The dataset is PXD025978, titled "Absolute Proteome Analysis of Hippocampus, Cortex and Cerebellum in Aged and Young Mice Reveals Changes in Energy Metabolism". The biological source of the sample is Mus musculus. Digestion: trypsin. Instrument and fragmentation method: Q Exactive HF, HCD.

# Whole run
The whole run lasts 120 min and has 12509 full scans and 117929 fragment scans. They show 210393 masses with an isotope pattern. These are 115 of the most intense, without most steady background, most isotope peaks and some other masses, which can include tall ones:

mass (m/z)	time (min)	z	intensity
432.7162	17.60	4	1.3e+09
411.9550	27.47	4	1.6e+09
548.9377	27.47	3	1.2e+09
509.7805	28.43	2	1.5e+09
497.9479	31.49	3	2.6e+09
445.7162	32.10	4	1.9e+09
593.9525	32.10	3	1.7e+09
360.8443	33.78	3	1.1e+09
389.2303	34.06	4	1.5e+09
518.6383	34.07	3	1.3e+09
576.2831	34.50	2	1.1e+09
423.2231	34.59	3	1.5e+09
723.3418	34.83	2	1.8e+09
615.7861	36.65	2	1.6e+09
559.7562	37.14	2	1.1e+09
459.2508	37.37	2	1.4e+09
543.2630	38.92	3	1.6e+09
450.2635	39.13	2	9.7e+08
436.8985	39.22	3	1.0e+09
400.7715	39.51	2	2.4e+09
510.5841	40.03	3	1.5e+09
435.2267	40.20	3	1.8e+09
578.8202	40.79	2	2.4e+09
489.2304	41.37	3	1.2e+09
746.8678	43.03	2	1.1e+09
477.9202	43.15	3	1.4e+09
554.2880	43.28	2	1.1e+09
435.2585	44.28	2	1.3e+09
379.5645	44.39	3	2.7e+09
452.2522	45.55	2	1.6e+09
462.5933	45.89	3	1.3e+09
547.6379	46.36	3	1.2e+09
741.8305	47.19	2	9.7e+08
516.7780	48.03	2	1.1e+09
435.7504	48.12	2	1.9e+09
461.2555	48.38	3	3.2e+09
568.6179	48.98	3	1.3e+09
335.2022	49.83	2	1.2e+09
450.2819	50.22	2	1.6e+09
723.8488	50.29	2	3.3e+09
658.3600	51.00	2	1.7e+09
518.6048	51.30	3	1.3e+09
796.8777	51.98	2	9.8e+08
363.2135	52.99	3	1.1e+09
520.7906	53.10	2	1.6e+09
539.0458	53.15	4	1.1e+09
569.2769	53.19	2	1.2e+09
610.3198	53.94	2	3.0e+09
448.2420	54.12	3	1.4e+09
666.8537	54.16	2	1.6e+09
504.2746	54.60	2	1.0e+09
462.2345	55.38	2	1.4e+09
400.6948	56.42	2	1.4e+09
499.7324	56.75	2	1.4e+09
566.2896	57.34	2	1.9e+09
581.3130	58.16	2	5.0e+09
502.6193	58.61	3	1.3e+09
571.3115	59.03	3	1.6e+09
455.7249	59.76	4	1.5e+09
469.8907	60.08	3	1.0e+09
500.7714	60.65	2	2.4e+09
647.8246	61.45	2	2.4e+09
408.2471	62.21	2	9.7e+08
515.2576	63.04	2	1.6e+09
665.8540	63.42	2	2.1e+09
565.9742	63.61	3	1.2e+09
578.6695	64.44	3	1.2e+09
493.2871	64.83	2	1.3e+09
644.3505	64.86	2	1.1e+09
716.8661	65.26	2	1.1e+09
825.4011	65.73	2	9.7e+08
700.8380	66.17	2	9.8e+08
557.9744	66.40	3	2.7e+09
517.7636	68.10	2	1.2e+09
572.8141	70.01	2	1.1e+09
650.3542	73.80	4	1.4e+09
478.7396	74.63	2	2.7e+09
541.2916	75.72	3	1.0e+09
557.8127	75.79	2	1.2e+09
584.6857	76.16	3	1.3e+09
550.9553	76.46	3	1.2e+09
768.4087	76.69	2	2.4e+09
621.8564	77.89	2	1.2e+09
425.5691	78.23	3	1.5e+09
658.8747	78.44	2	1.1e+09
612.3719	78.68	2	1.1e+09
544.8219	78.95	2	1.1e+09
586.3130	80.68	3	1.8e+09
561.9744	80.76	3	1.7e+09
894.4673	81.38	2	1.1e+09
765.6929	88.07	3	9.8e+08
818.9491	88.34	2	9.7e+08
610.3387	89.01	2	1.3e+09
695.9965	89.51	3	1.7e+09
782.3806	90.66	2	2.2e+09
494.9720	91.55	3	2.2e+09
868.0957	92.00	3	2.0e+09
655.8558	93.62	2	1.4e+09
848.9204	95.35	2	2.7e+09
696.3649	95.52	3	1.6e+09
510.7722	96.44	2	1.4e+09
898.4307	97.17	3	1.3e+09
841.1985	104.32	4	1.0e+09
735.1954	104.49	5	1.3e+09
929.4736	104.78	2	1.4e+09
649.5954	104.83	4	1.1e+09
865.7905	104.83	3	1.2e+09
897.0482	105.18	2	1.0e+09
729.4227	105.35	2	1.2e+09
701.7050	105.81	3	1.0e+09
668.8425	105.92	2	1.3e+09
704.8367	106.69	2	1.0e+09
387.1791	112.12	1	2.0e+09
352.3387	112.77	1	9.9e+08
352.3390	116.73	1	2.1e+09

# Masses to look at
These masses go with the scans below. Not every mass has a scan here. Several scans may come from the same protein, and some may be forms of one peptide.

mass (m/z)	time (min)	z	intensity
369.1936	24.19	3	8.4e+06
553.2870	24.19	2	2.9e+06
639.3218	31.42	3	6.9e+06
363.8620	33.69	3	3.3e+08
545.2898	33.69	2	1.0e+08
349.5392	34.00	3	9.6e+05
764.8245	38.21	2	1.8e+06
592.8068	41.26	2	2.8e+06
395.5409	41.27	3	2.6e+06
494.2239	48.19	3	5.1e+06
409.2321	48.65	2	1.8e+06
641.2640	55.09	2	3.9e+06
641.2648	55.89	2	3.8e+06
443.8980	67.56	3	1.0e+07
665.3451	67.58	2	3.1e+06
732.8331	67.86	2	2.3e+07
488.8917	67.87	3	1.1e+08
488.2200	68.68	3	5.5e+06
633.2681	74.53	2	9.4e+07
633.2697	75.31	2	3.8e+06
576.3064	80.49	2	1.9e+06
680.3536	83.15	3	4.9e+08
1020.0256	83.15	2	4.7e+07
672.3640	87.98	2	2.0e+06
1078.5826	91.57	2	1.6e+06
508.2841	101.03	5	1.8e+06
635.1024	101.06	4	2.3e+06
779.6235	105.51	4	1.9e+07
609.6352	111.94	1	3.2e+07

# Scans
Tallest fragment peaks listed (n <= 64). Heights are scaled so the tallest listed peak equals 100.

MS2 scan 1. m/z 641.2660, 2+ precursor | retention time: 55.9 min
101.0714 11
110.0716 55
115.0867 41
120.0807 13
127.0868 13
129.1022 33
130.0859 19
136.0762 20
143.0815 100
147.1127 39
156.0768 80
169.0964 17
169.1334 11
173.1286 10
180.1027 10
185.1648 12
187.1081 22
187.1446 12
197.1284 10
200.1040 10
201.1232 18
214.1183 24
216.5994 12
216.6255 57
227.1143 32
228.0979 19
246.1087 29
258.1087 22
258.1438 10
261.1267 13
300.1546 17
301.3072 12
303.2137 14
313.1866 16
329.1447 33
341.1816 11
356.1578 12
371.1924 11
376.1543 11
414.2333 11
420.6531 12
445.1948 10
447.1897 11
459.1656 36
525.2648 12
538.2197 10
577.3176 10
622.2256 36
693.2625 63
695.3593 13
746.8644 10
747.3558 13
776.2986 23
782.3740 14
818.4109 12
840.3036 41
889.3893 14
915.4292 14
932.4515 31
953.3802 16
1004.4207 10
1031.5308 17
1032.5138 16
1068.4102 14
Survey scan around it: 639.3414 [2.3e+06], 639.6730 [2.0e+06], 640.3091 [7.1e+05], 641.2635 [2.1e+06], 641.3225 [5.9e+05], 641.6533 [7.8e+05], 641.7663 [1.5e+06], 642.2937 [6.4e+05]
Match: AAADLM(ox)AYCEAH
Reliability: almost certain
Ion assignments:
m/z 156.0768: y1
m/z 227.1143: y2
m/z 356.1578: y3
m/z 459.1656: y4
m/z 622.2256: y5
m/z 693.2625: y6
m/z 840.3036: y7
m/z 420.6531: y7++
m/z 953.3802: y8
m/z 1068.4102: y9
m/z 143.0815: b2
m/z 214.1183: b3
m/z 329.1447: b4
m/z 776.2986: y7-CH4SO
m/z 889.3893: y8-CH4SO
m/z 525.2648: b6-CH4SO
m/z 115.0867: a2
m/z 258.1087: int(AAD)
m/z 261.1267: int(LM(ox))
m/z 300.1546: int(ADL)
m/z 371.1924: int(AADL)
m/z 376.1543: int(DLM(ox))
m/z 447.1897: int(ADLM(ox))
m/z 110.0716: imm H
m/z 136.0762: imm Y

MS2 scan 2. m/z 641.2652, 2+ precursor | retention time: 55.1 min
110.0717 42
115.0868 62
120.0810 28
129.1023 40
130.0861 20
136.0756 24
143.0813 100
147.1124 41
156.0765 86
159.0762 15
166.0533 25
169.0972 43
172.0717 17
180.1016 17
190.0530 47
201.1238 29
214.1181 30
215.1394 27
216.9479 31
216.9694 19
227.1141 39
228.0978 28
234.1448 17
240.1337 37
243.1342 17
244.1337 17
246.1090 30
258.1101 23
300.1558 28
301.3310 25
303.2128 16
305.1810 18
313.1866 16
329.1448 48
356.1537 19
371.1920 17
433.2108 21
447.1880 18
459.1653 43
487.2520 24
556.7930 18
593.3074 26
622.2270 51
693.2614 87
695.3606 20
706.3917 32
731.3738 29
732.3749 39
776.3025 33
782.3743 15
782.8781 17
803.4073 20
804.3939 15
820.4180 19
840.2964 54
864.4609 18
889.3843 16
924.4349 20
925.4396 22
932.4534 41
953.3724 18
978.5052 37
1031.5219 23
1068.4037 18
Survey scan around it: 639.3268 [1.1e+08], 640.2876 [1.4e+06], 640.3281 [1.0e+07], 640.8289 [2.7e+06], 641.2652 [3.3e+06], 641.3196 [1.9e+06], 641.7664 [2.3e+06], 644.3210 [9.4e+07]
Same precursor as scan 1. The peaks in common include that scan's y2, y3, y4, y5, y6, y7, y8 and y9.
Match: AAADLM(ox)AYCEAH
Reliability: almost certain
Ion assignments:
m/z 156.0765: y1
m/z 227.1141: y2
m/z 356.1537: y3
m/z 459.1653: y4
m/z 622.2270: y5
m/z 693.2614: y6
m/z 840.2964: y7
m/z 953.3724: y8
m/z 1068.4037: y9
m/z 143.0813: b2
m/z 214.1181: b3
m/z 329.1448: b4
m/z 776.3025: y7-CH4SO
m/z 889.3843: y8-CH4SO
m/z 115.0868: a2
m/z 258.1101: int(AAD)
m/z 300.1558: int(ADL)
m/z 371.1920: int(AADL)
m/z 447.1880: int(ADLM(ox))
m/z 110.0717: imm H
m/z 136.0756: imm Y

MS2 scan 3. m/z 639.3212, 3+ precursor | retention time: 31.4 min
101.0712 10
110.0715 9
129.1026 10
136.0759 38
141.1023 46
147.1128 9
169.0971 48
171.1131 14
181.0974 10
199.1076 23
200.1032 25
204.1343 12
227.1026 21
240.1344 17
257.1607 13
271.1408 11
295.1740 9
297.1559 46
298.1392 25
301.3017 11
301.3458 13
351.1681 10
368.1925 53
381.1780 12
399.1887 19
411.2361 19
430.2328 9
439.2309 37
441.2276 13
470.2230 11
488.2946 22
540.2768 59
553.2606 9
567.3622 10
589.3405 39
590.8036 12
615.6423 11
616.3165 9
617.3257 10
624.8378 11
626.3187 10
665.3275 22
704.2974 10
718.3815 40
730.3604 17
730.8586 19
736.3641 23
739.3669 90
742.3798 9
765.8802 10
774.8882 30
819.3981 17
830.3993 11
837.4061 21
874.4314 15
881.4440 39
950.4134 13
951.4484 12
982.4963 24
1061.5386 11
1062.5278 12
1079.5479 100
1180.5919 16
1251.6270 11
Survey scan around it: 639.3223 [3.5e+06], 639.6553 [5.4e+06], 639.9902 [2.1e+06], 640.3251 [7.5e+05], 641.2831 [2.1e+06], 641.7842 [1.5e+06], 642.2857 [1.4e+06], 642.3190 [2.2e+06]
Match: APAQAPEATPTYETGQRK
Reliability: highly likely
Ion assignments:
m/z 147.1128: y1
m/z 488.2946: y4
m/z 589.3405: y5
m/z 295.1740: y5++
m/z 718.3815: y6
m/z 881.4440: y7
m/z 441.2276: y7++
m/z 982.4963: y8
m/z 1079.5479: y9
m/z 540.2768: y9++
m/z 1180.5919: y10
m/z 590.8036: y10++
m/z 1251.6270: y11
m/z 626.3187: y11++
m/z 739.3669: y13++
m/z 774.8882: y14++
m/z 874.4314: y16++
m/z 615.6423: y17+++
m/z 169.0971: b2
m/z 240.1344: b3
m/z 368.1925: b4
m/z 439.2309: b5
m/z 665.3275: b7
m/z 736.3641: b8
m/z 837.4061: b9
m/z 129.1026: y1-H2O
m/z 1061.5386: y9-H2O
m/z 1062.5278: y9-NH3
m/z 730.3604: y13-H2O++
m/z 730.8586: y13-NH3++
m/z 765.8802: y14-H2O++
m/z 830.3993: y15-NH3++
m/z 351.1681: b4-NH3
m/z 819.3981: b9-H2O
m/z 141.1023: a2
m/z 411.2361: a5
m/z 171.1131: int(TP-CO)
m/z 181.0974: int(TP-H2O)
m/z 199.1076: int(TP)
m/z 200.1032: int(AQ)
m/z 227.1026: int(PE)
m/z 271.1408: int(AQA)
m/z 297.1559: int(PAQ)
m/z 298.1392: int(APE)
m/z 399.1887: int(PEAT)
m/z 101.0712: imm Q
m/z 136.0759: imm Y

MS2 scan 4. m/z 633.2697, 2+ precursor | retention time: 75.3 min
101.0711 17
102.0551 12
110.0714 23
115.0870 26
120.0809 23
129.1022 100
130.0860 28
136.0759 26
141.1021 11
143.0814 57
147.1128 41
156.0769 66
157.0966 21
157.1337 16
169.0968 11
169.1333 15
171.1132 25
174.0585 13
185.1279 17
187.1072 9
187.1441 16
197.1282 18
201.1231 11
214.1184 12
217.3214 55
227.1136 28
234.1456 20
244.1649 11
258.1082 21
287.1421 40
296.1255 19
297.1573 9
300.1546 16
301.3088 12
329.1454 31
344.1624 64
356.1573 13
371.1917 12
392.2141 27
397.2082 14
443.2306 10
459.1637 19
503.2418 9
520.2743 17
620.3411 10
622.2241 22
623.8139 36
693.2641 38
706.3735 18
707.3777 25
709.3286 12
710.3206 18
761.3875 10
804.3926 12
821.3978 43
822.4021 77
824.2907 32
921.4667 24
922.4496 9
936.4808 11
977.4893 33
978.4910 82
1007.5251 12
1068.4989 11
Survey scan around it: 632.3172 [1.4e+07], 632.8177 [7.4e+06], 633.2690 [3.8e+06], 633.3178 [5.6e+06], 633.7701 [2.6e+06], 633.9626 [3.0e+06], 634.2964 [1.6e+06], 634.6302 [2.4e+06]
Against scan 2, the neutral mass is about 15.99 Da lighter. The peaks in common include that scan's b3, b4, y1, y2, y3, y4, y5 and y6.
Match: AAADLMAYCEAH
Reliability: almost certain
Ion assignments:
m/z 156.0769: y1
m/z 227.1136: y2
m/z 356.1573: y3
m/z 459.1637: y4
m/z 622.2241: y5
m/z 693.2641: y6
m/z 143.0814: b2
m/z 214.1184: b3
m/z 329.1454: b4
m/z 115.0870: a2
m/z 258.1082: int(AAD)
m/z 300.1546: int(ADL)
m/z 371.1917: int(AADL)
m/z 102.0551: imm E
m/z 110.0714: imm H
m/z 136.0759: imm Y

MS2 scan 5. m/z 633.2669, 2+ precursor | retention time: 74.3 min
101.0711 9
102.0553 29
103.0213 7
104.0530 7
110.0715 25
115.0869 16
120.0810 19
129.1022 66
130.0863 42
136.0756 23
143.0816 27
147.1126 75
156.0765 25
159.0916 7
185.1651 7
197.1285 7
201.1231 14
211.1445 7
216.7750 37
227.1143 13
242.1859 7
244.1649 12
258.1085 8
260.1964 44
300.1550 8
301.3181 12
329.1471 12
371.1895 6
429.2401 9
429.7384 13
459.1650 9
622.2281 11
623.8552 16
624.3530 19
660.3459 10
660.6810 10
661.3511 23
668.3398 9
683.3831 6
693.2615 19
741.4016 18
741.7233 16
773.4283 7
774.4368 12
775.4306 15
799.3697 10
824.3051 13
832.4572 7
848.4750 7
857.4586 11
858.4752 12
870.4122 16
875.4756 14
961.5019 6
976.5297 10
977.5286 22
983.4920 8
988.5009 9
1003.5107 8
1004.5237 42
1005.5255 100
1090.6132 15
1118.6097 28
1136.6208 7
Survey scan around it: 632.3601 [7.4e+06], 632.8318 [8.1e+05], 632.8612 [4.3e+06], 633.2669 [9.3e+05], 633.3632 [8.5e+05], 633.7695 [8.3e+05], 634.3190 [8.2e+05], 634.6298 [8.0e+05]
Same precursor as scan 4. The peaks in common include that scan's b2, b4, y1, y2, y4, y5 and y6.
Match: AAADLMAYCEAH
Reliability: highly likely
Ion assignments:
m/z 156.0765: y1
m/z 227.1143: y2
m/z 459.1650: y4
m/z 622.2281: y5
m/z 693.2615: y6
m/z 824.3051: y7
m/z 143.0816: b2
m/z 329.1471: b4
m/z 115.0869: a2
m/z 102.0553: imm E
m/z 104.0530: imm M
m/z 110.0715: imm H
m/z 136.0756: imm Y

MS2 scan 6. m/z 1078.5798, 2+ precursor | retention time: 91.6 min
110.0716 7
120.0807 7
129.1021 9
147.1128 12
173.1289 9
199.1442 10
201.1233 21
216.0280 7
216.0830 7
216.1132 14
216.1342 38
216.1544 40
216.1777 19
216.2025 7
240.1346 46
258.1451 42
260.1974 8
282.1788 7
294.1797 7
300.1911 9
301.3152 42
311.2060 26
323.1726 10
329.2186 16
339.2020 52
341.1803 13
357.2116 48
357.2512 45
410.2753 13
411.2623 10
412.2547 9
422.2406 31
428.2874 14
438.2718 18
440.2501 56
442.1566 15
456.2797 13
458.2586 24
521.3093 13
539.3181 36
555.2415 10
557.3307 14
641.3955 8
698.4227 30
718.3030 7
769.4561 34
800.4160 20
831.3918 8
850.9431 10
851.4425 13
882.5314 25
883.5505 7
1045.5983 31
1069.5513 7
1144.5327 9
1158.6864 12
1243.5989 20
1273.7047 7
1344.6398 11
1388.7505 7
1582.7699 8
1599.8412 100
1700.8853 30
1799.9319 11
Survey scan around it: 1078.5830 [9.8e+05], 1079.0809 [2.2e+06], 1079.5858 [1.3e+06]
Match: VGTVVTPDNDIYIAGGQVPLK
Reliability: almost certain
Ion assignments:
m/z 147.1128: y1
m/z 260.1974: y2
m/z 357.2512: y3
m/z 641.3955: y6
m/z 698.4227: y7
m/z 769.4561: y8
m/z 882.5314: y9
m/z 1045.5983: y10
m/z 1158.6864: y11
m/z 1273.7047: y12
m/z 1599.8412: y15
m/z 800.4160: y15++
m/z 1700.8853: y16
m/z 850.9431: y16++
m/z 258.1451: b3
m/z 357.2116: b4
m/z 456.2797: b5
m/z 557.3307: b6
m/z 1799.9319: b18
m/z 240.1346: b3-H2O
m/z 339.2020: b4-H2O
m/z 438.2718: b5-H2O
m/z 539.3181: b6-H2O
m/z 129.1021: a2
m/z 329.2186: a4
m/z 428.2874: a5
m/z 173.1289: int(TV-CO)
m/z 199.1442: int(VV)
m/z 201.1233: int(TV)
m/z 282.1788: int(TVV-H2O)
m/z 300.1911: int(TVV)
m/z 442.1566: int(PDND)
m/z 555.2415: int(PDNDI)
m/z 718.3030: int(PDNDIY)
m/z 851.4425: y16++ isotope

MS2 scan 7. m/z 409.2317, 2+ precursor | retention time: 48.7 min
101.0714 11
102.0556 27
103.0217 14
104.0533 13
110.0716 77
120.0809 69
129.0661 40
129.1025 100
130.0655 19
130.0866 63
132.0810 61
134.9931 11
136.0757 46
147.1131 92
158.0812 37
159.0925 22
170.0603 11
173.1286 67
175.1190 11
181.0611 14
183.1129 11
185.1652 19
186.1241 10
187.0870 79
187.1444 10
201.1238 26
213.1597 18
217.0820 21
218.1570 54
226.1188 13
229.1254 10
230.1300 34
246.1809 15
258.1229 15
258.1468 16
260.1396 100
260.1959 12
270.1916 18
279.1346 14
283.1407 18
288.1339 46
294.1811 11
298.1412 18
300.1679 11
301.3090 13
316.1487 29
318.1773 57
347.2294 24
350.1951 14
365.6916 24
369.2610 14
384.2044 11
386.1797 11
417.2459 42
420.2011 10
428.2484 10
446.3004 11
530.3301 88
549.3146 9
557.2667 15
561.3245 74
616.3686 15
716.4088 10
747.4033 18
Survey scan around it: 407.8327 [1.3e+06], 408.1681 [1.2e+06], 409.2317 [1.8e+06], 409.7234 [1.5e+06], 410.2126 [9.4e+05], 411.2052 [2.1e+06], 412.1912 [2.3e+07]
Match: TWLVGNK
Reliability: almost certain
Ion assignments:
m/z 147.1131: y1
m/z 318.1773: y3
m/z 417.2459: y4
m/z 530.3301: y5
m/z 716.4088: y6
m/z 288.1339: b2
m/z 129.1025: y1-H2O
m/z 130.0866: y1-NH3
m/z 300.1679: y3-H2O
m/z 350.1951: y6-NH3++
m/z 260.1396: a2
m/z 159.0925: imm W
Likely co-fragmented peptide: AWDVTVK [z=2] - y2 246.1809, b2 258.1229, y3 347.2294, y4 446.3004, y5 561.3245, y6 747.4033

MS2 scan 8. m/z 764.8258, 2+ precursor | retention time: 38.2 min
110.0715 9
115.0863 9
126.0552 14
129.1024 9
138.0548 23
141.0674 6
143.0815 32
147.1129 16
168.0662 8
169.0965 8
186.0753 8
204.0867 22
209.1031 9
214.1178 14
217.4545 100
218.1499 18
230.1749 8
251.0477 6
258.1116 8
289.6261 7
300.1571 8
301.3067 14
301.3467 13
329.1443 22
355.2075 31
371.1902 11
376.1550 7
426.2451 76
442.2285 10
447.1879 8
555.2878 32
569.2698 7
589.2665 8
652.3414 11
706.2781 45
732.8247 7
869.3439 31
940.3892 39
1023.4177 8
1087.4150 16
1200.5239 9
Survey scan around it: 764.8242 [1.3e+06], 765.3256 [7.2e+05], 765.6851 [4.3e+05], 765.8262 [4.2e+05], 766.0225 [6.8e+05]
Against scan 1, this peptide measures about 247.12 Da heavier. The peaks in common include scan 1's b2, b3 and b4. Shifted by that mass: scan 1's y4 to 706.2781 (y6 here), y5 to 869.3439 (y7 here), y6 to 940.3892 (y8 here), y7 to 1087.4150 (y9 here).
Match: AAADLM(ox)AYC(triox)EAHAK
Reliability: highly likely
Ion assignments:
m/z 147.1129: y1
m/z 218.1499: y2
m/z 355.2075: y3
m/z 426.2451: y4
m/z 555.2878: y5
m/z 706.2781: y6
m/z 869.3439: y7
m/z 940.3892: y8
m/z 1087.4150: y9
m/z 143.0815: b2
m/z 214.1178: b3
m/z 329.1443: b4
m/z 442.2285: b5
m/z 589.2665: b6
m/z 129.1024: y1-H2O
m/z 1023.4177: y9-CH4SO
m/z 115.0863: a2
m/z 732.8247: prec-CH4SO++
m/z 209.1031: int(AH)
m/z 300.1571: int(ADL)
m/z 371.1902: int(AADL)
m/z 376.1550: int(DLM(ox))
m/z 447.1879: int(ADLM(ox))
m/z 110.0715: imm H

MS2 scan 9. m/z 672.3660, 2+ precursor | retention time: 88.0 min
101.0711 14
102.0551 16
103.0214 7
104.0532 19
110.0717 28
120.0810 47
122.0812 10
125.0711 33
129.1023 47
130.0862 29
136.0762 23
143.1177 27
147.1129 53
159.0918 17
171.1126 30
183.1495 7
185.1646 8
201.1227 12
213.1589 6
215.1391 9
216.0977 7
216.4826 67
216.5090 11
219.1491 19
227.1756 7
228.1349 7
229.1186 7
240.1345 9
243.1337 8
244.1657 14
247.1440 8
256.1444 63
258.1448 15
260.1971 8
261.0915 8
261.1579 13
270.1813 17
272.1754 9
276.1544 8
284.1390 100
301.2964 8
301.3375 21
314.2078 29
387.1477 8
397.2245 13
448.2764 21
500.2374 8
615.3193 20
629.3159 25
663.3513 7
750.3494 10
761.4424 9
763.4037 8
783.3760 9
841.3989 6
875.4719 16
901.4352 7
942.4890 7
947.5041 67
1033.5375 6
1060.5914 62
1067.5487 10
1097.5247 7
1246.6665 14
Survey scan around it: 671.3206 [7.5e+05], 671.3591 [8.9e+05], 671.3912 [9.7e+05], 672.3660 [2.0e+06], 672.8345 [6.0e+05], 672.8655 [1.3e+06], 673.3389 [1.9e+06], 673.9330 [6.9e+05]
Match: PWLGEEAISTLK
Reliability: almost certain
Ion assignments:
m/z 147.1129: y1
m/z 260.1971: y2
m/z 448.2764: y4
m/z 761.4424: y7
m/z 947.5041: y9
m/z 1060.5914: y10
m/z 1246.6665: y11
m/z 284.1390: b2
m/z 397.2245: b3
m/z 783.3760: b7
m/z 129.1023: y1-H2O
m/z 130.0862: y1-NH3
m/z 615.3193: y11-NH3++
m/z 256.1444: a2
m/z 663.3513: prec-H2O++
m/z 102.0551: imm E
m/z 159.0918: imm W

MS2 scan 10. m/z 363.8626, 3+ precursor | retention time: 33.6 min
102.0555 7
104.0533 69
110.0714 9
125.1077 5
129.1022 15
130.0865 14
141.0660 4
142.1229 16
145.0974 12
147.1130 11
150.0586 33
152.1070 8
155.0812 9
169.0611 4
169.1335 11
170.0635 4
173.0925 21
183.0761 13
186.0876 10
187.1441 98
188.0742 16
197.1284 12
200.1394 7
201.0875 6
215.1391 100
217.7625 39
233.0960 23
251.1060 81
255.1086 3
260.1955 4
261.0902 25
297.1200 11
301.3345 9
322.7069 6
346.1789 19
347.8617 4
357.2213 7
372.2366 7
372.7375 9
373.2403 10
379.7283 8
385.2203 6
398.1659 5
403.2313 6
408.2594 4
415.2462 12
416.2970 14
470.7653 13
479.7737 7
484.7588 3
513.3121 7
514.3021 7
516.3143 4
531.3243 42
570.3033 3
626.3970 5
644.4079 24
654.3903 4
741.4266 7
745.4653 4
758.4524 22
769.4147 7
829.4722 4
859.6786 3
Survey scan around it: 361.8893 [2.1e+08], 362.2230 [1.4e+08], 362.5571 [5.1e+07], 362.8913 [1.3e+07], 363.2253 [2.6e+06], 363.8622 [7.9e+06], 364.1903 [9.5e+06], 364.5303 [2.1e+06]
Match: MEANIDRIK
Reliability: almost certain
Ion assignments:
m/z 147.1130: y1
m/z 260.1955: y2
m/z 416.2970: y3
m/z 531.3243: y4
m/z 644.4079: y5
m/z 322.7069: y5++
m/z 758.4524: y6
m/z 379.7283: y6++
m/z 415.2462: y7++
m/z 479.7737: y8++
m/z 261.0902: b2
m/z 129.1022: y1-H2O
m/z 130.0865: y1-NH3
m/z 200.1394: y3-NH3++
m/z 513.3121: y4-H2O
m/z 514.3021: y4-NH3
m/z 626.3970: y5-H2O
m/z 741.4266: y6-NH3
m/z 470.7653: y8-H2O++
m/z 233.0960: a2
m/z 385.2203: int(IDR)
m/z 102.0555: imm E
m/z 104.0533: imm M

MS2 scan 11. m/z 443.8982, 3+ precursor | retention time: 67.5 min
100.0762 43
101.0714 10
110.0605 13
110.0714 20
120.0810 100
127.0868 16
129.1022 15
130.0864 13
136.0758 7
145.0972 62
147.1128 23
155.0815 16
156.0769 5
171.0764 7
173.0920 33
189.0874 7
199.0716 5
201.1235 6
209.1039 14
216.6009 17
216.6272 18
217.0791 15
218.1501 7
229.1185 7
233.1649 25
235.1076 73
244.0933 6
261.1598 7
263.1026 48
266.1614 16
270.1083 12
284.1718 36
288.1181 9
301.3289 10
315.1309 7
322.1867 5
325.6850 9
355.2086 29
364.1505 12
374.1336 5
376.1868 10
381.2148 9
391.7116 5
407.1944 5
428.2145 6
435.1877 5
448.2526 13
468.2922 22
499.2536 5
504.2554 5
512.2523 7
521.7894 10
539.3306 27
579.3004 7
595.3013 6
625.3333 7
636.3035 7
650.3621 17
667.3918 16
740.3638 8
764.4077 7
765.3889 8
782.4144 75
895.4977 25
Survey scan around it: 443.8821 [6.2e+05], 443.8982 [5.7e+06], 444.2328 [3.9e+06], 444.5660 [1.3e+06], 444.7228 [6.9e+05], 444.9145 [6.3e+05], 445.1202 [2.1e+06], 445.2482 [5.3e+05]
Match: ATDFIDQALAHK
Reliability: almost certain
Ion assignments:
m/z 147.1128: y1
m/z 284.1718: y2
m/z 355.2086: y3
m/z 468.2922: y4
m/z 539.3306: y5
m/z 667.3918: y6
m/z 782.4144: y7
m/z 391.7116: y7++
m/z 895.4977: y8
m/z 448.2526: y8++
m/z 521.7894: y9++
m/z 579.3004: y10++
m/z 173.0920: b2
m/z 288.1181: b3
m/z 435.1877: b4
m/z 129.1022: y1-H2O
m/z 130.0864: y1-NH3
m/z 266.1614: y2-H2O
m/z 650.3621: y6-NH3
m/z 325.6850: y6-NH3++
m/z 764.4077: y7-H2O
m/z 765.3889: y7-NH3
m/z 155.0815: b2-H2O
m/z 270.1083: b3-H2O
m/z 145.0972: a2
m/z 407.1944: a4
m/z 201.1235: int(ID-CO)
m/z 209.1039: int(AH)
m/z 229.1185: int(ID)
m/z 233.1649: int(FI-CO)
m/z 235.1076: int(DF-CO)
m/z 244.0933: int(DQ)
m/z 261.1598: int(FI)
m/z 263.1026: int(DF)
m/z 315.1309: int(DQA)
m/z 322.1867: int(LAH)
m/z 364.1505: int(TDF)
m/z 376.1868: int(DFI)
m/z 428.2145: int(IDQA)
m/z 101.0714: imm Q
m/z 110.0714: imm H
m/z 120.0810: imm F

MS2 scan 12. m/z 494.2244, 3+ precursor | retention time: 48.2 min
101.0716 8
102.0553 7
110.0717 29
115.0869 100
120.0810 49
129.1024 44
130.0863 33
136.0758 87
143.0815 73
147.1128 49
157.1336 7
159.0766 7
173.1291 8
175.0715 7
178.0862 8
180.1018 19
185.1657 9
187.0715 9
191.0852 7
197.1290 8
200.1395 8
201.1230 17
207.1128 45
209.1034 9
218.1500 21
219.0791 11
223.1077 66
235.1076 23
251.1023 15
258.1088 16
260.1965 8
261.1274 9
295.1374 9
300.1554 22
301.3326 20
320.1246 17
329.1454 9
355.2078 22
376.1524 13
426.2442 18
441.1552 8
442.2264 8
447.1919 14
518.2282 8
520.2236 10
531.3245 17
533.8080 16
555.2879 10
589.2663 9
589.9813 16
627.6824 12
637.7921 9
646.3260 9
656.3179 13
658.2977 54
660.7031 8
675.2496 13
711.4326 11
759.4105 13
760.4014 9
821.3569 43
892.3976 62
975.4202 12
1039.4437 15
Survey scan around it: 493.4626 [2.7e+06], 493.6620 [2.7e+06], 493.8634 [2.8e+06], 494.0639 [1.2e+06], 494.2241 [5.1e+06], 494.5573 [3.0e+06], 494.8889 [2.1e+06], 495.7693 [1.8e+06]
Against scan 8, this peptide measures about 47.99 Da lighter. The peaks in common include that scan's b4, b5, b6, y1, y2, y3, y4 and y5. Moved by the same mass: scan 8's y6 to 658.2977, y7 to 821.3569, y8 to 892.3976, y9 to 1039.4437.
Match: AAADLM(ox)AYCEAHAK
Reliability: almost certain
Ion assignments:
m/z 147.1128: y1
m/z 218.1500: y2
m/z 355.2078: y3
m/z 426.2442: y4
m/z 555.2879: y5
m/z 658.2977: y6
m/z 821.3569: y7
m/z 892.3976: y8
m/z 1039.4437: y9
m/z 520.2236: y9++
m/z 143.0815: b2
m/z 329.1454: b4
m/z 442.2264: b5
m/z 589.2663: b6
m/z 129.1024: y1-H2O
m/z 130.0863: y1-NH3
m/z 200.1395: y2-H2O
m/z 201.1230: y2-NH3
m/z 115.0869: a2
m/z 159.0766: int(AD-CO)
m/z 187.0715: int(AD)
m/z 191.0852: int(M(ox)A-CO)
m/z 207.1128: int(AY-CO)
m/z 209.1034: int(AH)
m/z 219.0791: int(M(ox)A)
m/z 235.1076: int(AY)
m/z 258.1088: int(AAD)
m/z 261.1274: int(LM(ox))
m/z 300.1554: int(ADL)
m/z 376.1524: int(DLM(ox))
m/z 441.1552: int(CEAH)
m/z 447.1919: int(ADLM(ox))
m/z 102.0553: imm E
m/z 110.0717: imm H
m/z 136.0758: imm Y

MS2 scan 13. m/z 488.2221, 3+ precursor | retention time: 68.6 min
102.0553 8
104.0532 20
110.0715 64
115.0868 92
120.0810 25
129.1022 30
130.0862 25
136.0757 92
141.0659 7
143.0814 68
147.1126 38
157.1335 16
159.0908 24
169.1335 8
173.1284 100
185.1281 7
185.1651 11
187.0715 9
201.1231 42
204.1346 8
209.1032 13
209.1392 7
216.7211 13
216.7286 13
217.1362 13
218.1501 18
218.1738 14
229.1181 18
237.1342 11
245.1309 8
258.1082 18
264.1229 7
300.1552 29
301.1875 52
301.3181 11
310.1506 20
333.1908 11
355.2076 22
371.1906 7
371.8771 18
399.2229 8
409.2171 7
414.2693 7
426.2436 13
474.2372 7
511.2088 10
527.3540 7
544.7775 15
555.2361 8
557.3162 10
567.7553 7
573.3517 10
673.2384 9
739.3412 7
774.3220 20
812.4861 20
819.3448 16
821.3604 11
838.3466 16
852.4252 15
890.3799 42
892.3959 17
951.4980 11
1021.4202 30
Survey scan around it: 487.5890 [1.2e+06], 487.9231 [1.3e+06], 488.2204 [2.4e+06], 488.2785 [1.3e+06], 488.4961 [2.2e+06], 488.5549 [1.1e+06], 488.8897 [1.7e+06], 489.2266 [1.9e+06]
Match: unidentified

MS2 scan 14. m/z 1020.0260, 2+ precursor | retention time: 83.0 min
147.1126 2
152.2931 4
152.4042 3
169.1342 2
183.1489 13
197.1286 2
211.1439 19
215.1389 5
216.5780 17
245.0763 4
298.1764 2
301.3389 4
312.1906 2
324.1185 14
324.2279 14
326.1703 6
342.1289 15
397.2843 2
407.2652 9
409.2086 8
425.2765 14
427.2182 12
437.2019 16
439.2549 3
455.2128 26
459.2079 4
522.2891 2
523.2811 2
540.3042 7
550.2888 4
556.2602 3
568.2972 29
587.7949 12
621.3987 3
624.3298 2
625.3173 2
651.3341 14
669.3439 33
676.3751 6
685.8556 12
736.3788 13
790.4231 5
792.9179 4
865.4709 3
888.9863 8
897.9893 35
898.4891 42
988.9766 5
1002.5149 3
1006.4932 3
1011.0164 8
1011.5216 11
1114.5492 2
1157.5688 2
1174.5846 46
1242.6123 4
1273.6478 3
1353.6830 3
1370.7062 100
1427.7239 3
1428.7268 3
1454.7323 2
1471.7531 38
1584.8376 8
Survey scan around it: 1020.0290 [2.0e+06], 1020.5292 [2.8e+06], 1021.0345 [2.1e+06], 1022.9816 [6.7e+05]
Match: EDPLLTPVPASENPFREK
Reliability: almost certain
Ion assignments:
m/z 147.1126: y1
m/z 676.3751: y5
m/z 790.4231: y6
m/z 1006.4932: y8
m/z 1174.5846: y10
m/z 587.7949: y10++
m/z 1273.6478: y11
m/z 1370.7062: y12
m/z 685.8556: y12++
m/z 1471.7531: y13
m/z 736.3788: y13++
m/z 1584.8376: y14
m/z 792.9179: y14++
m/z 897.9893: y16++
m/z 245.0763: b2
m/z 342.1289: b3
m/z 455.2128: b4
m/z 568.2972: b5
m/z 669.3439: b6
m/z 865.4709: b8
m/z 1353.6830: y12-NH3
m/z 1454.7323: y13-NH3
m/z 888.9863: y16-H2O++
m/z 324.1185: b3-H2O
m/z 437.2019: b4-H2O
m/z 550.2888: b5-H2O
m/z 651.3341: b6-H2O
m/z 427.2182: a4
m/z 540.3042: a5
m/z 1011.0164: prec-H2O++
m/z 169.1342: int(PV-CO)
m/z 183.1489: int(PL-CO)
m/z 197.1286: int(PV)
m/z 211.1439: int(PL)
m/z 215.1389: int(LT)
m/z 298.1764: int(TPV)
m/z 312.1906: int(LTP)
m/z 324.2279: int(PLL)
m/z 326.1703: int(DPL)
m/z 425.2765: int(PLLT)
m/z 439.2549: int(DPLL)
m/z 621.3987: int(PLLTPV)
m/z 898.4891: y16++ isotope
m/z 1011.5216: prec-H2O++ isotope

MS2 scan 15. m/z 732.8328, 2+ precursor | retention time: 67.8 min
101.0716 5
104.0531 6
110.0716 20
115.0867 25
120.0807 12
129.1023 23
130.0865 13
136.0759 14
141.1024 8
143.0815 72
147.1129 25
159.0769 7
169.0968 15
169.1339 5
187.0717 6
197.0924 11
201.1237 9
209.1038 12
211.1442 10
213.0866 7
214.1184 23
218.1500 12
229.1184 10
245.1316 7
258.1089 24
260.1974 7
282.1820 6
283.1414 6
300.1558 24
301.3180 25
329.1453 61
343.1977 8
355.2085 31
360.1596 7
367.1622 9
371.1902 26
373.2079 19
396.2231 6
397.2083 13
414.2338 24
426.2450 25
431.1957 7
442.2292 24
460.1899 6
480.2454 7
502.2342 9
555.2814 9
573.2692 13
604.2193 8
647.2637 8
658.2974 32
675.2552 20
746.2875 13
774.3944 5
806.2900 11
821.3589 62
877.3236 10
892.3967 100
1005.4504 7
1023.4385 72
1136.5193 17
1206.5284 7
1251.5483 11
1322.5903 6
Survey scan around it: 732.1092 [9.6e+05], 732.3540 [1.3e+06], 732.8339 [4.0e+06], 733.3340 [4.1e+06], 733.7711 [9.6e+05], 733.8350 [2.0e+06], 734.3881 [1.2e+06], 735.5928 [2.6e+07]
Compared with scan 12, the neutral mass is about 16.00 Da lighter. The peaks in common include scan 12's b5, y1, y2, y3, y4, y6, y7 and y8. Moved by the same mass: that scan's b6 to 573.2692, y9 to 1023.4385.
Match: AAADLMAYCEAHAK
Reliability: almost certain
Ion assignments:
m/z 147.1129: y1
m/z 218.1500: y2
m/z 355.2085: y3
m/z 426.2450: y4
m/z 658.2974: y6
m/z 821.3589: y7
m/z 892.3967: y8
m/z 1023.4385: y9
m/z 1136.5193: y10
m/z 1251.5483: y11
m/z 1322.5903: y12
m/z 143.0815: b2
m/z 214.1184: b3
m/z 329.1453: b4
m/z 442.2292: b5
m/z 573.2692: b6
m/z 129.1023: y1-H2O
m/z 130.0865: y1-NH3
m/z 201.1237: y2-NH3
m/z 115.0867: a2
m/z 414.2338: a5
m/z 159.0769: int(AD-CO)
m/z 187.0717: int(AD)
m/z 209.1038: int(AH)
m/z 229.1184: int(DL)
m/z 245.1316: int(LM)
m/z 258.1089: int(AAD)
m/z 300.1558: int(ADL)
m/z 360.1596: int(DLM)
m/z 371.1902: int(AADL)
m/z 431.1957: int(ADLM)
m/z 104.0531: imm M
m/z 110.0716: imm H
m/z 136.0759: imm Y

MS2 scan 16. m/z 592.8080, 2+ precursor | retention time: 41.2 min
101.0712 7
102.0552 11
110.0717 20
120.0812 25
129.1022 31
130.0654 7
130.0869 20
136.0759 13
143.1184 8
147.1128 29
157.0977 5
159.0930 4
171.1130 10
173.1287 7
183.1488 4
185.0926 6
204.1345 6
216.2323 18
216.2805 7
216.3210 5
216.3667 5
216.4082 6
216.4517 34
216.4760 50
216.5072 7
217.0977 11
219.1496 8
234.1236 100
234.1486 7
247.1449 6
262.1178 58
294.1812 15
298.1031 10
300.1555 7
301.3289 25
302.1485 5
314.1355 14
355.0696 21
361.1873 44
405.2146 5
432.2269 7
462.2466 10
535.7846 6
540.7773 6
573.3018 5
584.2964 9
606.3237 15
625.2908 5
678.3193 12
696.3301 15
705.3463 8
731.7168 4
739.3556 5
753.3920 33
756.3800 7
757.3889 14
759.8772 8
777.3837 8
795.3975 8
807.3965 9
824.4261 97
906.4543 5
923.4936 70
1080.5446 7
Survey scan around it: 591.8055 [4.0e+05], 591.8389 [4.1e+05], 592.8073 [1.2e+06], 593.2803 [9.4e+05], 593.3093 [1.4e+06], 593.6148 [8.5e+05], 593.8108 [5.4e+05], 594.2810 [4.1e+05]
Match: NFVAFSRTDK
Reliability: almost certain
Ion assignments:
m/z 147.1128: y1
m/z 606.3237: y5
m/z 753.3920: y6
m/z 824.4261: y7
m/z 923.4936: y8
m/z 535.7846: y9++
m/z 262.1178: b2
m/z 361.1873: b3
m/z 432.2269: b4
m/z 462.2466: b8++
m/z 129.1022: y1-H2O
m/z 130.0869: y1-NH3
m/z 807.3965: y7-NH3
m/z 906.4543: b8-NH3
m/z 234.1236: a2
m/z 584.2964: prec-NH3++
m/z 143.1184: int(VA-CO)
m/z 171.1130: int(VA)
m/z 219.1496: int(FV-CO)
m/z 247.1449: int(FV)
m/z 405.2146: int(VAFS)
m/z 120.0812: imm F

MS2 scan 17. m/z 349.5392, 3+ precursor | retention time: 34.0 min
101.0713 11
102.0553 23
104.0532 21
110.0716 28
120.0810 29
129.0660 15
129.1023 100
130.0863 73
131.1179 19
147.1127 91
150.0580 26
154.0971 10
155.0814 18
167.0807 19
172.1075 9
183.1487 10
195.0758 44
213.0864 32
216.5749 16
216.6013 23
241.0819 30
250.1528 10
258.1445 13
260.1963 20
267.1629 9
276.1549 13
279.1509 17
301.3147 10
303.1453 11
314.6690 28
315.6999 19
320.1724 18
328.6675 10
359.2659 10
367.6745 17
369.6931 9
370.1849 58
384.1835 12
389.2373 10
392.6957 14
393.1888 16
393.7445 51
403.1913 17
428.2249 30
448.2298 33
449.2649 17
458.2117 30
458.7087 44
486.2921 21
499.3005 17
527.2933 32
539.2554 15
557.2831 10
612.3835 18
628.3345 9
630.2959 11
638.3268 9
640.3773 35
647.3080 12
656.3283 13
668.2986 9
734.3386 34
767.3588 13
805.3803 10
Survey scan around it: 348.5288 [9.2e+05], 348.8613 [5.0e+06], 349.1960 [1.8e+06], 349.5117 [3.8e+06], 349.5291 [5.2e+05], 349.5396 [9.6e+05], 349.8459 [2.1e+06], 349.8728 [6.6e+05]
Match: YRQLPLEK
Reliability: almost certain
Ion assignments:
m/z 147.1127: y1
m/z 276.1549: y2
m/z 389.2373: y3
m/z 486.2921: y4
m/z 320.1724: b2
m/z 448.2298: b3
m/z 129.1023: y1-H2O
m/z 130.0863: y1-NH3
m/z 258.1445: y2-H2O
m/z 303.1453: b2-NH3
m/z 101.0713: imm Q
m/z 102.0553: imm E

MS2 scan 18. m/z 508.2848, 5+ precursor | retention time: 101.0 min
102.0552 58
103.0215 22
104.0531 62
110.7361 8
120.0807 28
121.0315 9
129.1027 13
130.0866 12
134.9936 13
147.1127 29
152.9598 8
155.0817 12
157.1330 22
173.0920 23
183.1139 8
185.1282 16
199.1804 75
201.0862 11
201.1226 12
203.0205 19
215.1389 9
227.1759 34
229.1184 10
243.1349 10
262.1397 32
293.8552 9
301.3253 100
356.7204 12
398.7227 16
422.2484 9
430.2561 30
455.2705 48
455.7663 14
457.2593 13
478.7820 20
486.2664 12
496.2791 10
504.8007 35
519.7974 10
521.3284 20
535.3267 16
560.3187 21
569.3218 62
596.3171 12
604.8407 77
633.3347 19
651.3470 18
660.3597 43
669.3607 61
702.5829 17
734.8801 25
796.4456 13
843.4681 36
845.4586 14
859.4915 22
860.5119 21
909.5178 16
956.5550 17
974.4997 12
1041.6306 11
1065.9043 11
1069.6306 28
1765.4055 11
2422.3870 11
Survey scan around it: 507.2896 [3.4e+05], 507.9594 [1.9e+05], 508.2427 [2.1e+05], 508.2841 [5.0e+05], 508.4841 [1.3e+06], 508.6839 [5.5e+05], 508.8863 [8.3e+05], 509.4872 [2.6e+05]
Match: LLETVRFPLMEAEVLQRLHDK
Reliability: almost certain
Ion assignments:
m/z 147.1127: y1
m/z 262.1397: y2
m/z 796.4456: y6
m/z 398.7227: y6++
m/z 909.5178: y7
m/z 455.2705: y7++
m/z 504.8007: y8++
m/z 569.3218: y9++
m/z 604.8407: y10++
m/z 669.3607: y11++
m/z 734.8801: y12++
m/z 227.1759: b2
m/z 457.2593: b4
m/z 356.7204: b6++
m/z 859.4915: b7
m/z 430.2561: b7++
m/z 956.5550: b8
m/z 478.7820: b8++
m/z 1069.6306: b9
m/z 535.3267: b9++
m/z 129.1027: y1-H2O
m/z 130.0866: y1-NH3
m/z 651.3470: y5-NH3
m/z 496.2791: y8-NH3++
m/z 560.3187: y9-H2O++
m/z 596.3171: y10-NH3++
m/z 660.3597: y11-H2O++
m/z 199.1804: a2
m/z 173.0920: int(EA-CO)
m/z 183.1139: int(TV-H2O)
m/z 201.0862: int(EA)
m/z 201.1226: int(TV)
m/z 215.1389: int(LE-CO)
m/z 229.1184: int(EV)
m/z 243.1349: int(LE)
m/z 486.2664: int(ETVR)
m/z 102.0552: imm E
m/z 104.0531: imm M
m/z 120.0807: imm F

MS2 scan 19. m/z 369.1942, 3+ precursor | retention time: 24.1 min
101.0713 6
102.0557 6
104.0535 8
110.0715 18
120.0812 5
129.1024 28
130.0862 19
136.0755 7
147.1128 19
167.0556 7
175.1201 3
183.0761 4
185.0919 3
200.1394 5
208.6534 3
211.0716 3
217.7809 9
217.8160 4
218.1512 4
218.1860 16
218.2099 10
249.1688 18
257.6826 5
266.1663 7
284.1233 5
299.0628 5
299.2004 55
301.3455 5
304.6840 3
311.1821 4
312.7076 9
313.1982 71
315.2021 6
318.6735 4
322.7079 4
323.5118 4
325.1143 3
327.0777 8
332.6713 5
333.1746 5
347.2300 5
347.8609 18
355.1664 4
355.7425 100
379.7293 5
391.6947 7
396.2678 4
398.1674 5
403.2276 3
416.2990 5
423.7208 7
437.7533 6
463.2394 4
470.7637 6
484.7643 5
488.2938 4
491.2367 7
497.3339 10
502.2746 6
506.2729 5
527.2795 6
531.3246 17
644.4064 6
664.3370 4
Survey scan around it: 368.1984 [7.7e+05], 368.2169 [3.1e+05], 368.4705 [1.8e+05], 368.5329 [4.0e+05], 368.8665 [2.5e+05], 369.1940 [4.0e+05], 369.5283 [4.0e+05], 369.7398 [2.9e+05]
Against scan 10, the neutral mass is about 15.99 Da heavier. Shared peaks include scan 10's y1, y3, y4, y5, y5++ and y6++.
Match: M(ox)EANIDRIK
Reliability: almost certain
Ion assignments:
m/z 147.1128: y1
m/z 416.2990: y3
m/z 208.6534: y3++
m/z 531.3246: y4
m/z 266.1663: y4++
m/z 644.4064: y5
m/z 322.7079: y5++
m/z 379.7293: y6++
m/z 129.1024: y1-H2O
m/z 130.0862: y1-NH3
m/z 200.1394: y3-NH3++
m/z 470.7637: y8-H2O++
m/z 284.1233: b3-CH4SO
m/z 398.1674: b4-CH4SO
m/z 347.8609: prec-CH4SO+++
m/z 102.0557: imm E
m/z 104.0535: imm M

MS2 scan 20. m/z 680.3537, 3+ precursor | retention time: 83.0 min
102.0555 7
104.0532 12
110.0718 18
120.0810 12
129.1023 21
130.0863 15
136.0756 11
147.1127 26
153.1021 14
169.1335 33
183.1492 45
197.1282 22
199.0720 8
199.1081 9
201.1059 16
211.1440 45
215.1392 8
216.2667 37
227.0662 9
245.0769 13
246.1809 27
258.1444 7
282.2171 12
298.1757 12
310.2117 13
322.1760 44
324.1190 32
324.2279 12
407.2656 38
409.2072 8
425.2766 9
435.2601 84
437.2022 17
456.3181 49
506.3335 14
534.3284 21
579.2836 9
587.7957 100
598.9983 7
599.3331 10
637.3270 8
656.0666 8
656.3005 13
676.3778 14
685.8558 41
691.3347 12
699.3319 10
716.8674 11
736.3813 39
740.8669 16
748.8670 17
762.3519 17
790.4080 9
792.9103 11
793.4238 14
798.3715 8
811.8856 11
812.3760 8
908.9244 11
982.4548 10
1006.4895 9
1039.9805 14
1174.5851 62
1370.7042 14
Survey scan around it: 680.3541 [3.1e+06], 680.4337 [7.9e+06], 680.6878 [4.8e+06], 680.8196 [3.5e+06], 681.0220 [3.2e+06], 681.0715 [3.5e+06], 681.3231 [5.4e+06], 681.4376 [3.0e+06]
The same neutral mass as scan 14, in a different charge state and at about the same time. The peaks in common include scan 14's y1, y5, y8, y10, y10++, y12, y12++ and y13++.
Match: EDPLLTPVPASENPFREK
Reliability: almost certain
Ion assignments:
m/z 147.1127: y1
m/z 676.3778: y5
m/z 1006.4895: y8
m/z 1174.5851: y10
m/z 587.7957: y10++
m/z 637.3270: y11++
m/z 1370.7042: y12
m/z 685.8558: y12++
m/z 736.3813: y13++
m/z 598.9983: y16+++
m/z 245.0769: b2
m/z 129.1023: y1-H2O
m/z 130.0863: y1-NH3
m/z 258.1444: y2-H2O
m/z 579.2836: y10-NH3++
m/z 227.0662: b2-H2O
m/z 324.1190: b3-H2O
m/z 437.2022: b4-H2O
m/z 102.0555: a1
m/z 298.1757: int(TPV)
m/z 324.2279: int(PLL)
m/z 425.2766: int(PLLT)
m/z 120.0810: imm F
m/z 599.3331: y16+++ isotope

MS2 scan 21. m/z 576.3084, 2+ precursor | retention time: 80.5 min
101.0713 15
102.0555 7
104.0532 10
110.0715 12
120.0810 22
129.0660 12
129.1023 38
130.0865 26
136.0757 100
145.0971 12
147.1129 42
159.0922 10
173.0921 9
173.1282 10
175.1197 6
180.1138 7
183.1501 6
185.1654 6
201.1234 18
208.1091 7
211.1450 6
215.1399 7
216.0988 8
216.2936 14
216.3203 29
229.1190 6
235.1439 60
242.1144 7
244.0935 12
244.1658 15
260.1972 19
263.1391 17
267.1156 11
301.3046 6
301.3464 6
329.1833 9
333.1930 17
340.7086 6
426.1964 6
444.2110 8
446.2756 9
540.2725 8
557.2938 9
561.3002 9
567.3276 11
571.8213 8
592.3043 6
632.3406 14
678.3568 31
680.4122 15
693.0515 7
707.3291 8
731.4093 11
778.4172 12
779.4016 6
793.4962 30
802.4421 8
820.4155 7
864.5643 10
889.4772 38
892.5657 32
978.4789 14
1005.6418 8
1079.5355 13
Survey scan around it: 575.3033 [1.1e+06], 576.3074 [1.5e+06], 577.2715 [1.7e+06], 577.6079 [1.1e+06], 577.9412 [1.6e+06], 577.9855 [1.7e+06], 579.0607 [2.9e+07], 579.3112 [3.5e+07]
Match: VYSAVADLWK
Reliability: almost certain
Ion assignments:
m/z 147.1129: y1
m/z 333.1930: y2
m/z 446.2756: y3
m/z 561.3002: y4
m/z 632.3406: y5
m/z 731.4093: y6
m/z 802.4421: y7
m/z 889.4772: y8
m/z 263.1391: b2
m/z 129.1023: y1-H2O
m/z 130.0865: y1-NH3
m/z 235.1439: a2
m/z 329.1833: int(SAVA)
m/z 136.0757: imm Y
m/z 159.0922: imm W

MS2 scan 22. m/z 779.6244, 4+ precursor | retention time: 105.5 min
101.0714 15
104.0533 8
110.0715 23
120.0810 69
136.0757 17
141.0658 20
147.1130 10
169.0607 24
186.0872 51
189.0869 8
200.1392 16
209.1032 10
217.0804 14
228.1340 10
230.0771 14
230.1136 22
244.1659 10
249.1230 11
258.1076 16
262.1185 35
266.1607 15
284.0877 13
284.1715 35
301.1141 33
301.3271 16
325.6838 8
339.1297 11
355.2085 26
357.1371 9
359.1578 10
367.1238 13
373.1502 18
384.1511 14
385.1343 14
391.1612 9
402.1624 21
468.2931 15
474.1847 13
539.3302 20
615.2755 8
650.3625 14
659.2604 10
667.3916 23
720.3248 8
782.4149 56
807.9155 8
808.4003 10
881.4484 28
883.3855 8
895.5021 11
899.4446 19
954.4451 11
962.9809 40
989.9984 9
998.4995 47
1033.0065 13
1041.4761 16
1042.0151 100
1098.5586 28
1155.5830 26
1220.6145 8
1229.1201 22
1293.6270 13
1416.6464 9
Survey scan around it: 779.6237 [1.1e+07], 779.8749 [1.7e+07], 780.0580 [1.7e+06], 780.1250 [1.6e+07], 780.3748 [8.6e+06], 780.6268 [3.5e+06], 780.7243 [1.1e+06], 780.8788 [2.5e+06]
Relative to scan 11, this peptide measures about 1785.80 Da heavier. Recurring here: scan 11's y1, y2, y3, y4, y5, y6, y7 and y8.
Match: ANDTQEFNLSAYFERATDFIDQALAHK
Reliability: almost certain
Ion assignments:
m/z 147.1130: y1
m/z 284.1715: y2
m/z 355.2085: y3
m/z 468.2931: y4
m/z 539.3302: y5
m/z 667.3916: y6
m/z 782.4149: y7
m/z 895.5021: y8
m/z 807.9155: y14++
m/z 881.4484: y15++
m/z 962.9809: y16++
m/z 998.4995: y17++
m/z 1042.0151: y18++
m/z 1098.5586: y19++
m/z 1155.5830: y20++
m/z 1229.1201: y21++
m/z 1293.6270: y22++
m/z 186.0872: b2
m/z 301.1141: b3
m/z 402.1624: b4
m/z 659.2604: b6
m/z 1416.6464: b25++
m/z 266.1607: y2-H2O
m/z 650.3625: y6-NH3
m/z 325.6838: y6-NH3++
m/z 1033.0065: y18-H2O++
m/z 169.0607: b2-NH3
m/z 284.0877: b3-NH3
m/z 384.1511: b4-H2O
m/z 385.1343: b4-NH3
m/z 189.0869: int(DT-CO)
m/z 200.1392: int(NL-CO)
m/z 209.1032: int(AH)
m/z 217.0804: int(DT)
m/z 228.1340: int(NL)
m/z 230.0771: int(ND)
m/z 230.1136: int(TQ)
m/z 258.1076: int(QE)
m/z 262.1185: int(FN)
m/z 359.1578: int(TQE)
m/z 373.1502: int(EFN-H2O)
m/z 391.1612: int(EFN)
m/z 474.1847: int(DTQE)
m/z 101.0714: imm Q
m/z 110.0715: imm H
m/z 120.0810: imm F
m/z 136.0757: imm Y

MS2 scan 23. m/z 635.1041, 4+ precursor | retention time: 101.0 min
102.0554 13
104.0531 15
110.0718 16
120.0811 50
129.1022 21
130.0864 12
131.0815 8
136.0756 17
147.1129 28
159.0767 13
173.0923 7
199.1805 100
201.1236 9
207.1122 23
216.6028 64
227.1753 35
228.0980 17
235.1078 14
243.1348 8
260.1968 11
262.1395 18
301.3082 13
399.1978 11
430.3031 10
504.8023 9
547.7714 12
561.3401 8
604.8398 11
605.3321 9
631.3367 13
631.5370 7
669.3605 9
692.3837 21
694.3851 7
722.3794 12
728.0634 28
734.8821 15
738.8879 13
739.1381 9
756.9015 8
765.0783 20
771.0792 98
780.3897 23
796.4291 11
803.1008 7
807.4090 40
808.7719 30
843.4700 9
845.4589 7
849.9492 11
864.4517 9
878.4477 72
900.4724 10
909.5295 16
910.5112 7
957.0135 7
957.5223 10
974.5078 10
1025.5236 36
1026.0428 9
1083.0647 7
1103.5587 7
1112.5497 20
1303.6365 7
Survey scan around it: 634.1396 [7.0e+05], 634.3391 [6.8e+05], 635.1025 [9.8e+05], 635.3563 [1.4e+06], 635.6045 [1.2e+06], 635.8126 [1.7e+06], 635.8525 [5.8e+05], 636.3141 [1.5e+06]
Same neutral mass as scan 18, at another charge and at about the same time. Recurring here: that scan's b2, y1, y2, y7, y8++, y10++, y11++ and y12++.
Match: LLETVRFPLMEAEVLQRLHDK
Reliability: almost certain
Ion assignments:
m/z 147.1129: y1
m/z 262.1395: y2
m/z 399.1978: y3
m/z 909.5295: y7
m/z 504.8023: y8++
m/z 604.8398: y10++
m/z 669.3605: y11++
m/z 734.8821: y12++
m/z 694.3851: y17+++
m/z 728.0634: y18+++
m/z 771.0792: y19+++
m/z 808.7719: y20+++
m/z 227.1753: b2
m/z 129.1022: y1-H2O
m/z 130.0864: y1-NH3
m/z 199.1805: a2
m/z 201.1236: int(TV)
m/z 243.1348: int(LE)
m/z 102.0554: imm E
m/z 104.0531: imm M
m/z 110.0718: imm H
m/z 120.0811: imm F
Likely co-fragmented peptide: ASSFADMMGILK [z=2] - b2 159.0767, y2 260.1968, y4 430.3031, y5 561.3401, y6 692.3837, y7 807.4090, y8 878.4477, y10 1112.5497

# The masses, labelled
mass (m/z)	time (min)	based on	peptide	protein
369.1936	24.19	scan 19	M(ox)EANIDRIK	Gng2
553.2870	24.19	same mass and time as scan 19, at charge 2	M(ox)EANIDRIK	Gng2
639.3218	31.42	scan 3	APAQAPEATPTYETGQRK	Tsc2 (or a close relative)
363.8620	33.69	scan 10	MEANIDRIK	Gng2
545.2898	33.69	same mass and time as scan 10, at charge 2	MEANIDRIK	Gng2
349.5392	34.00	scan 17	YRQLPLEK	Klhl22
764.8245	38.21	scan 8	AAADLM(ox)AYC(triox)EAHAK	Gng2
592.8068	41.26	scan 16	NFVAFSRTDK	Klhl22
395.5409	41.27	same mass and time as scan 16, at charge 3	NFVAFSRTDK	Klhl22
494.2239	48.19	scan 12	AAADLM(ox)AYCEAHAK	Gng2
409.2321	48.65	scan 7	TWLVGNK	Tsc2 (or a close relative)
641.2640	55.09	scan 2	AAADLM(ox)AYCEAH	Gng2
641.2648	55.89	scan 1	AAADLM(ox)AYCEAH	Gng2
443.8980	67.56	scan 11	ATDFIDQALAHK	Dusp3
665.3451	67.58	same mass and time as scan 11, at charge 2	ATDFIDQALAHK	Dusp3
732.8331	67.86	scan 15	AAADLMAYCEAHAK	Gng2
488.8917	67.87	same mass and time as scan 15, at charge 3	AAADLMAYCEAHAK	Gng2
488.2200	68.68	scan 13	unlabelled	-
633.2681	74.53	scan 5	AAADLMAYCEAH	Gng2
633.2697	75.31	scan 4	AAADLMAYCEAH	Gng2
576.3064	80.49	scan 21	VYSAVADLWK	Smpdl3a
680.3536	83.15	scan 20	EDPLLTPVPASENPFREK	Gng2
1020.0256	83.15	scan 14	EDPLLTPVPASENPFREK	Gng2
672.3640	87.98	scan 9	PWLGEEAISTLK	Smpdl3a
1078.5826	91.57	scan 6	VGTVVTPDNDIYIAGGQVPLK	Kbtbd2
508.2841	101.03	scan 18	LLETVRFPLMEAEVLQRLHDK	Klhl22
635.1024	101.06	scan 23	LLETVRFPLMEAEVLQRLHDK	Klhl22
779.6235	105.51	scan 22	ANDTQEFNLSAYFERATDFIDQALAHK	Dusp3
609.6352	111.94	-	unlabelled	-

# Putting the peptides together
- Scans 1, 2, 4, 5, 8, 10, 12, 14, 15, 19 and 20: 4 peptides of Guanine nucleotide-binding protein G(I)/G(S)/G(O) subunit gamma-2 (Gng2, P63213). These scans cover residues 21-29 and 33-64 of its 71 residues.
- Scans 3 and 7: 2 peptides of Isoform E of Tuberin (Tsc2, Q61037-6). These scans cover residues 1059-1065 and 1756-1773 of its 1786 residues. Each could also come from a close relative.
- Scans 9 and 21: 2 peptides of Cyclic GMP-AMP phosphodiesterase SMPDL3A (Smpdl3a, P70158). These scans cover residues 164-185 of its 445 residues.
- Scans 11 and 22: 2 peptides of Dual specificity protein phosphatase 3 (Dusp3, Q9D7X3). These scans cover residues 90-116 of its 185 residues.
- Scans 16, 17, 18 and 23: 3 peptides of Kelch-like protein 22 (Klhl22, Q99JN2). These scans cover residues 178-195 and 240-260 of its 634 residues.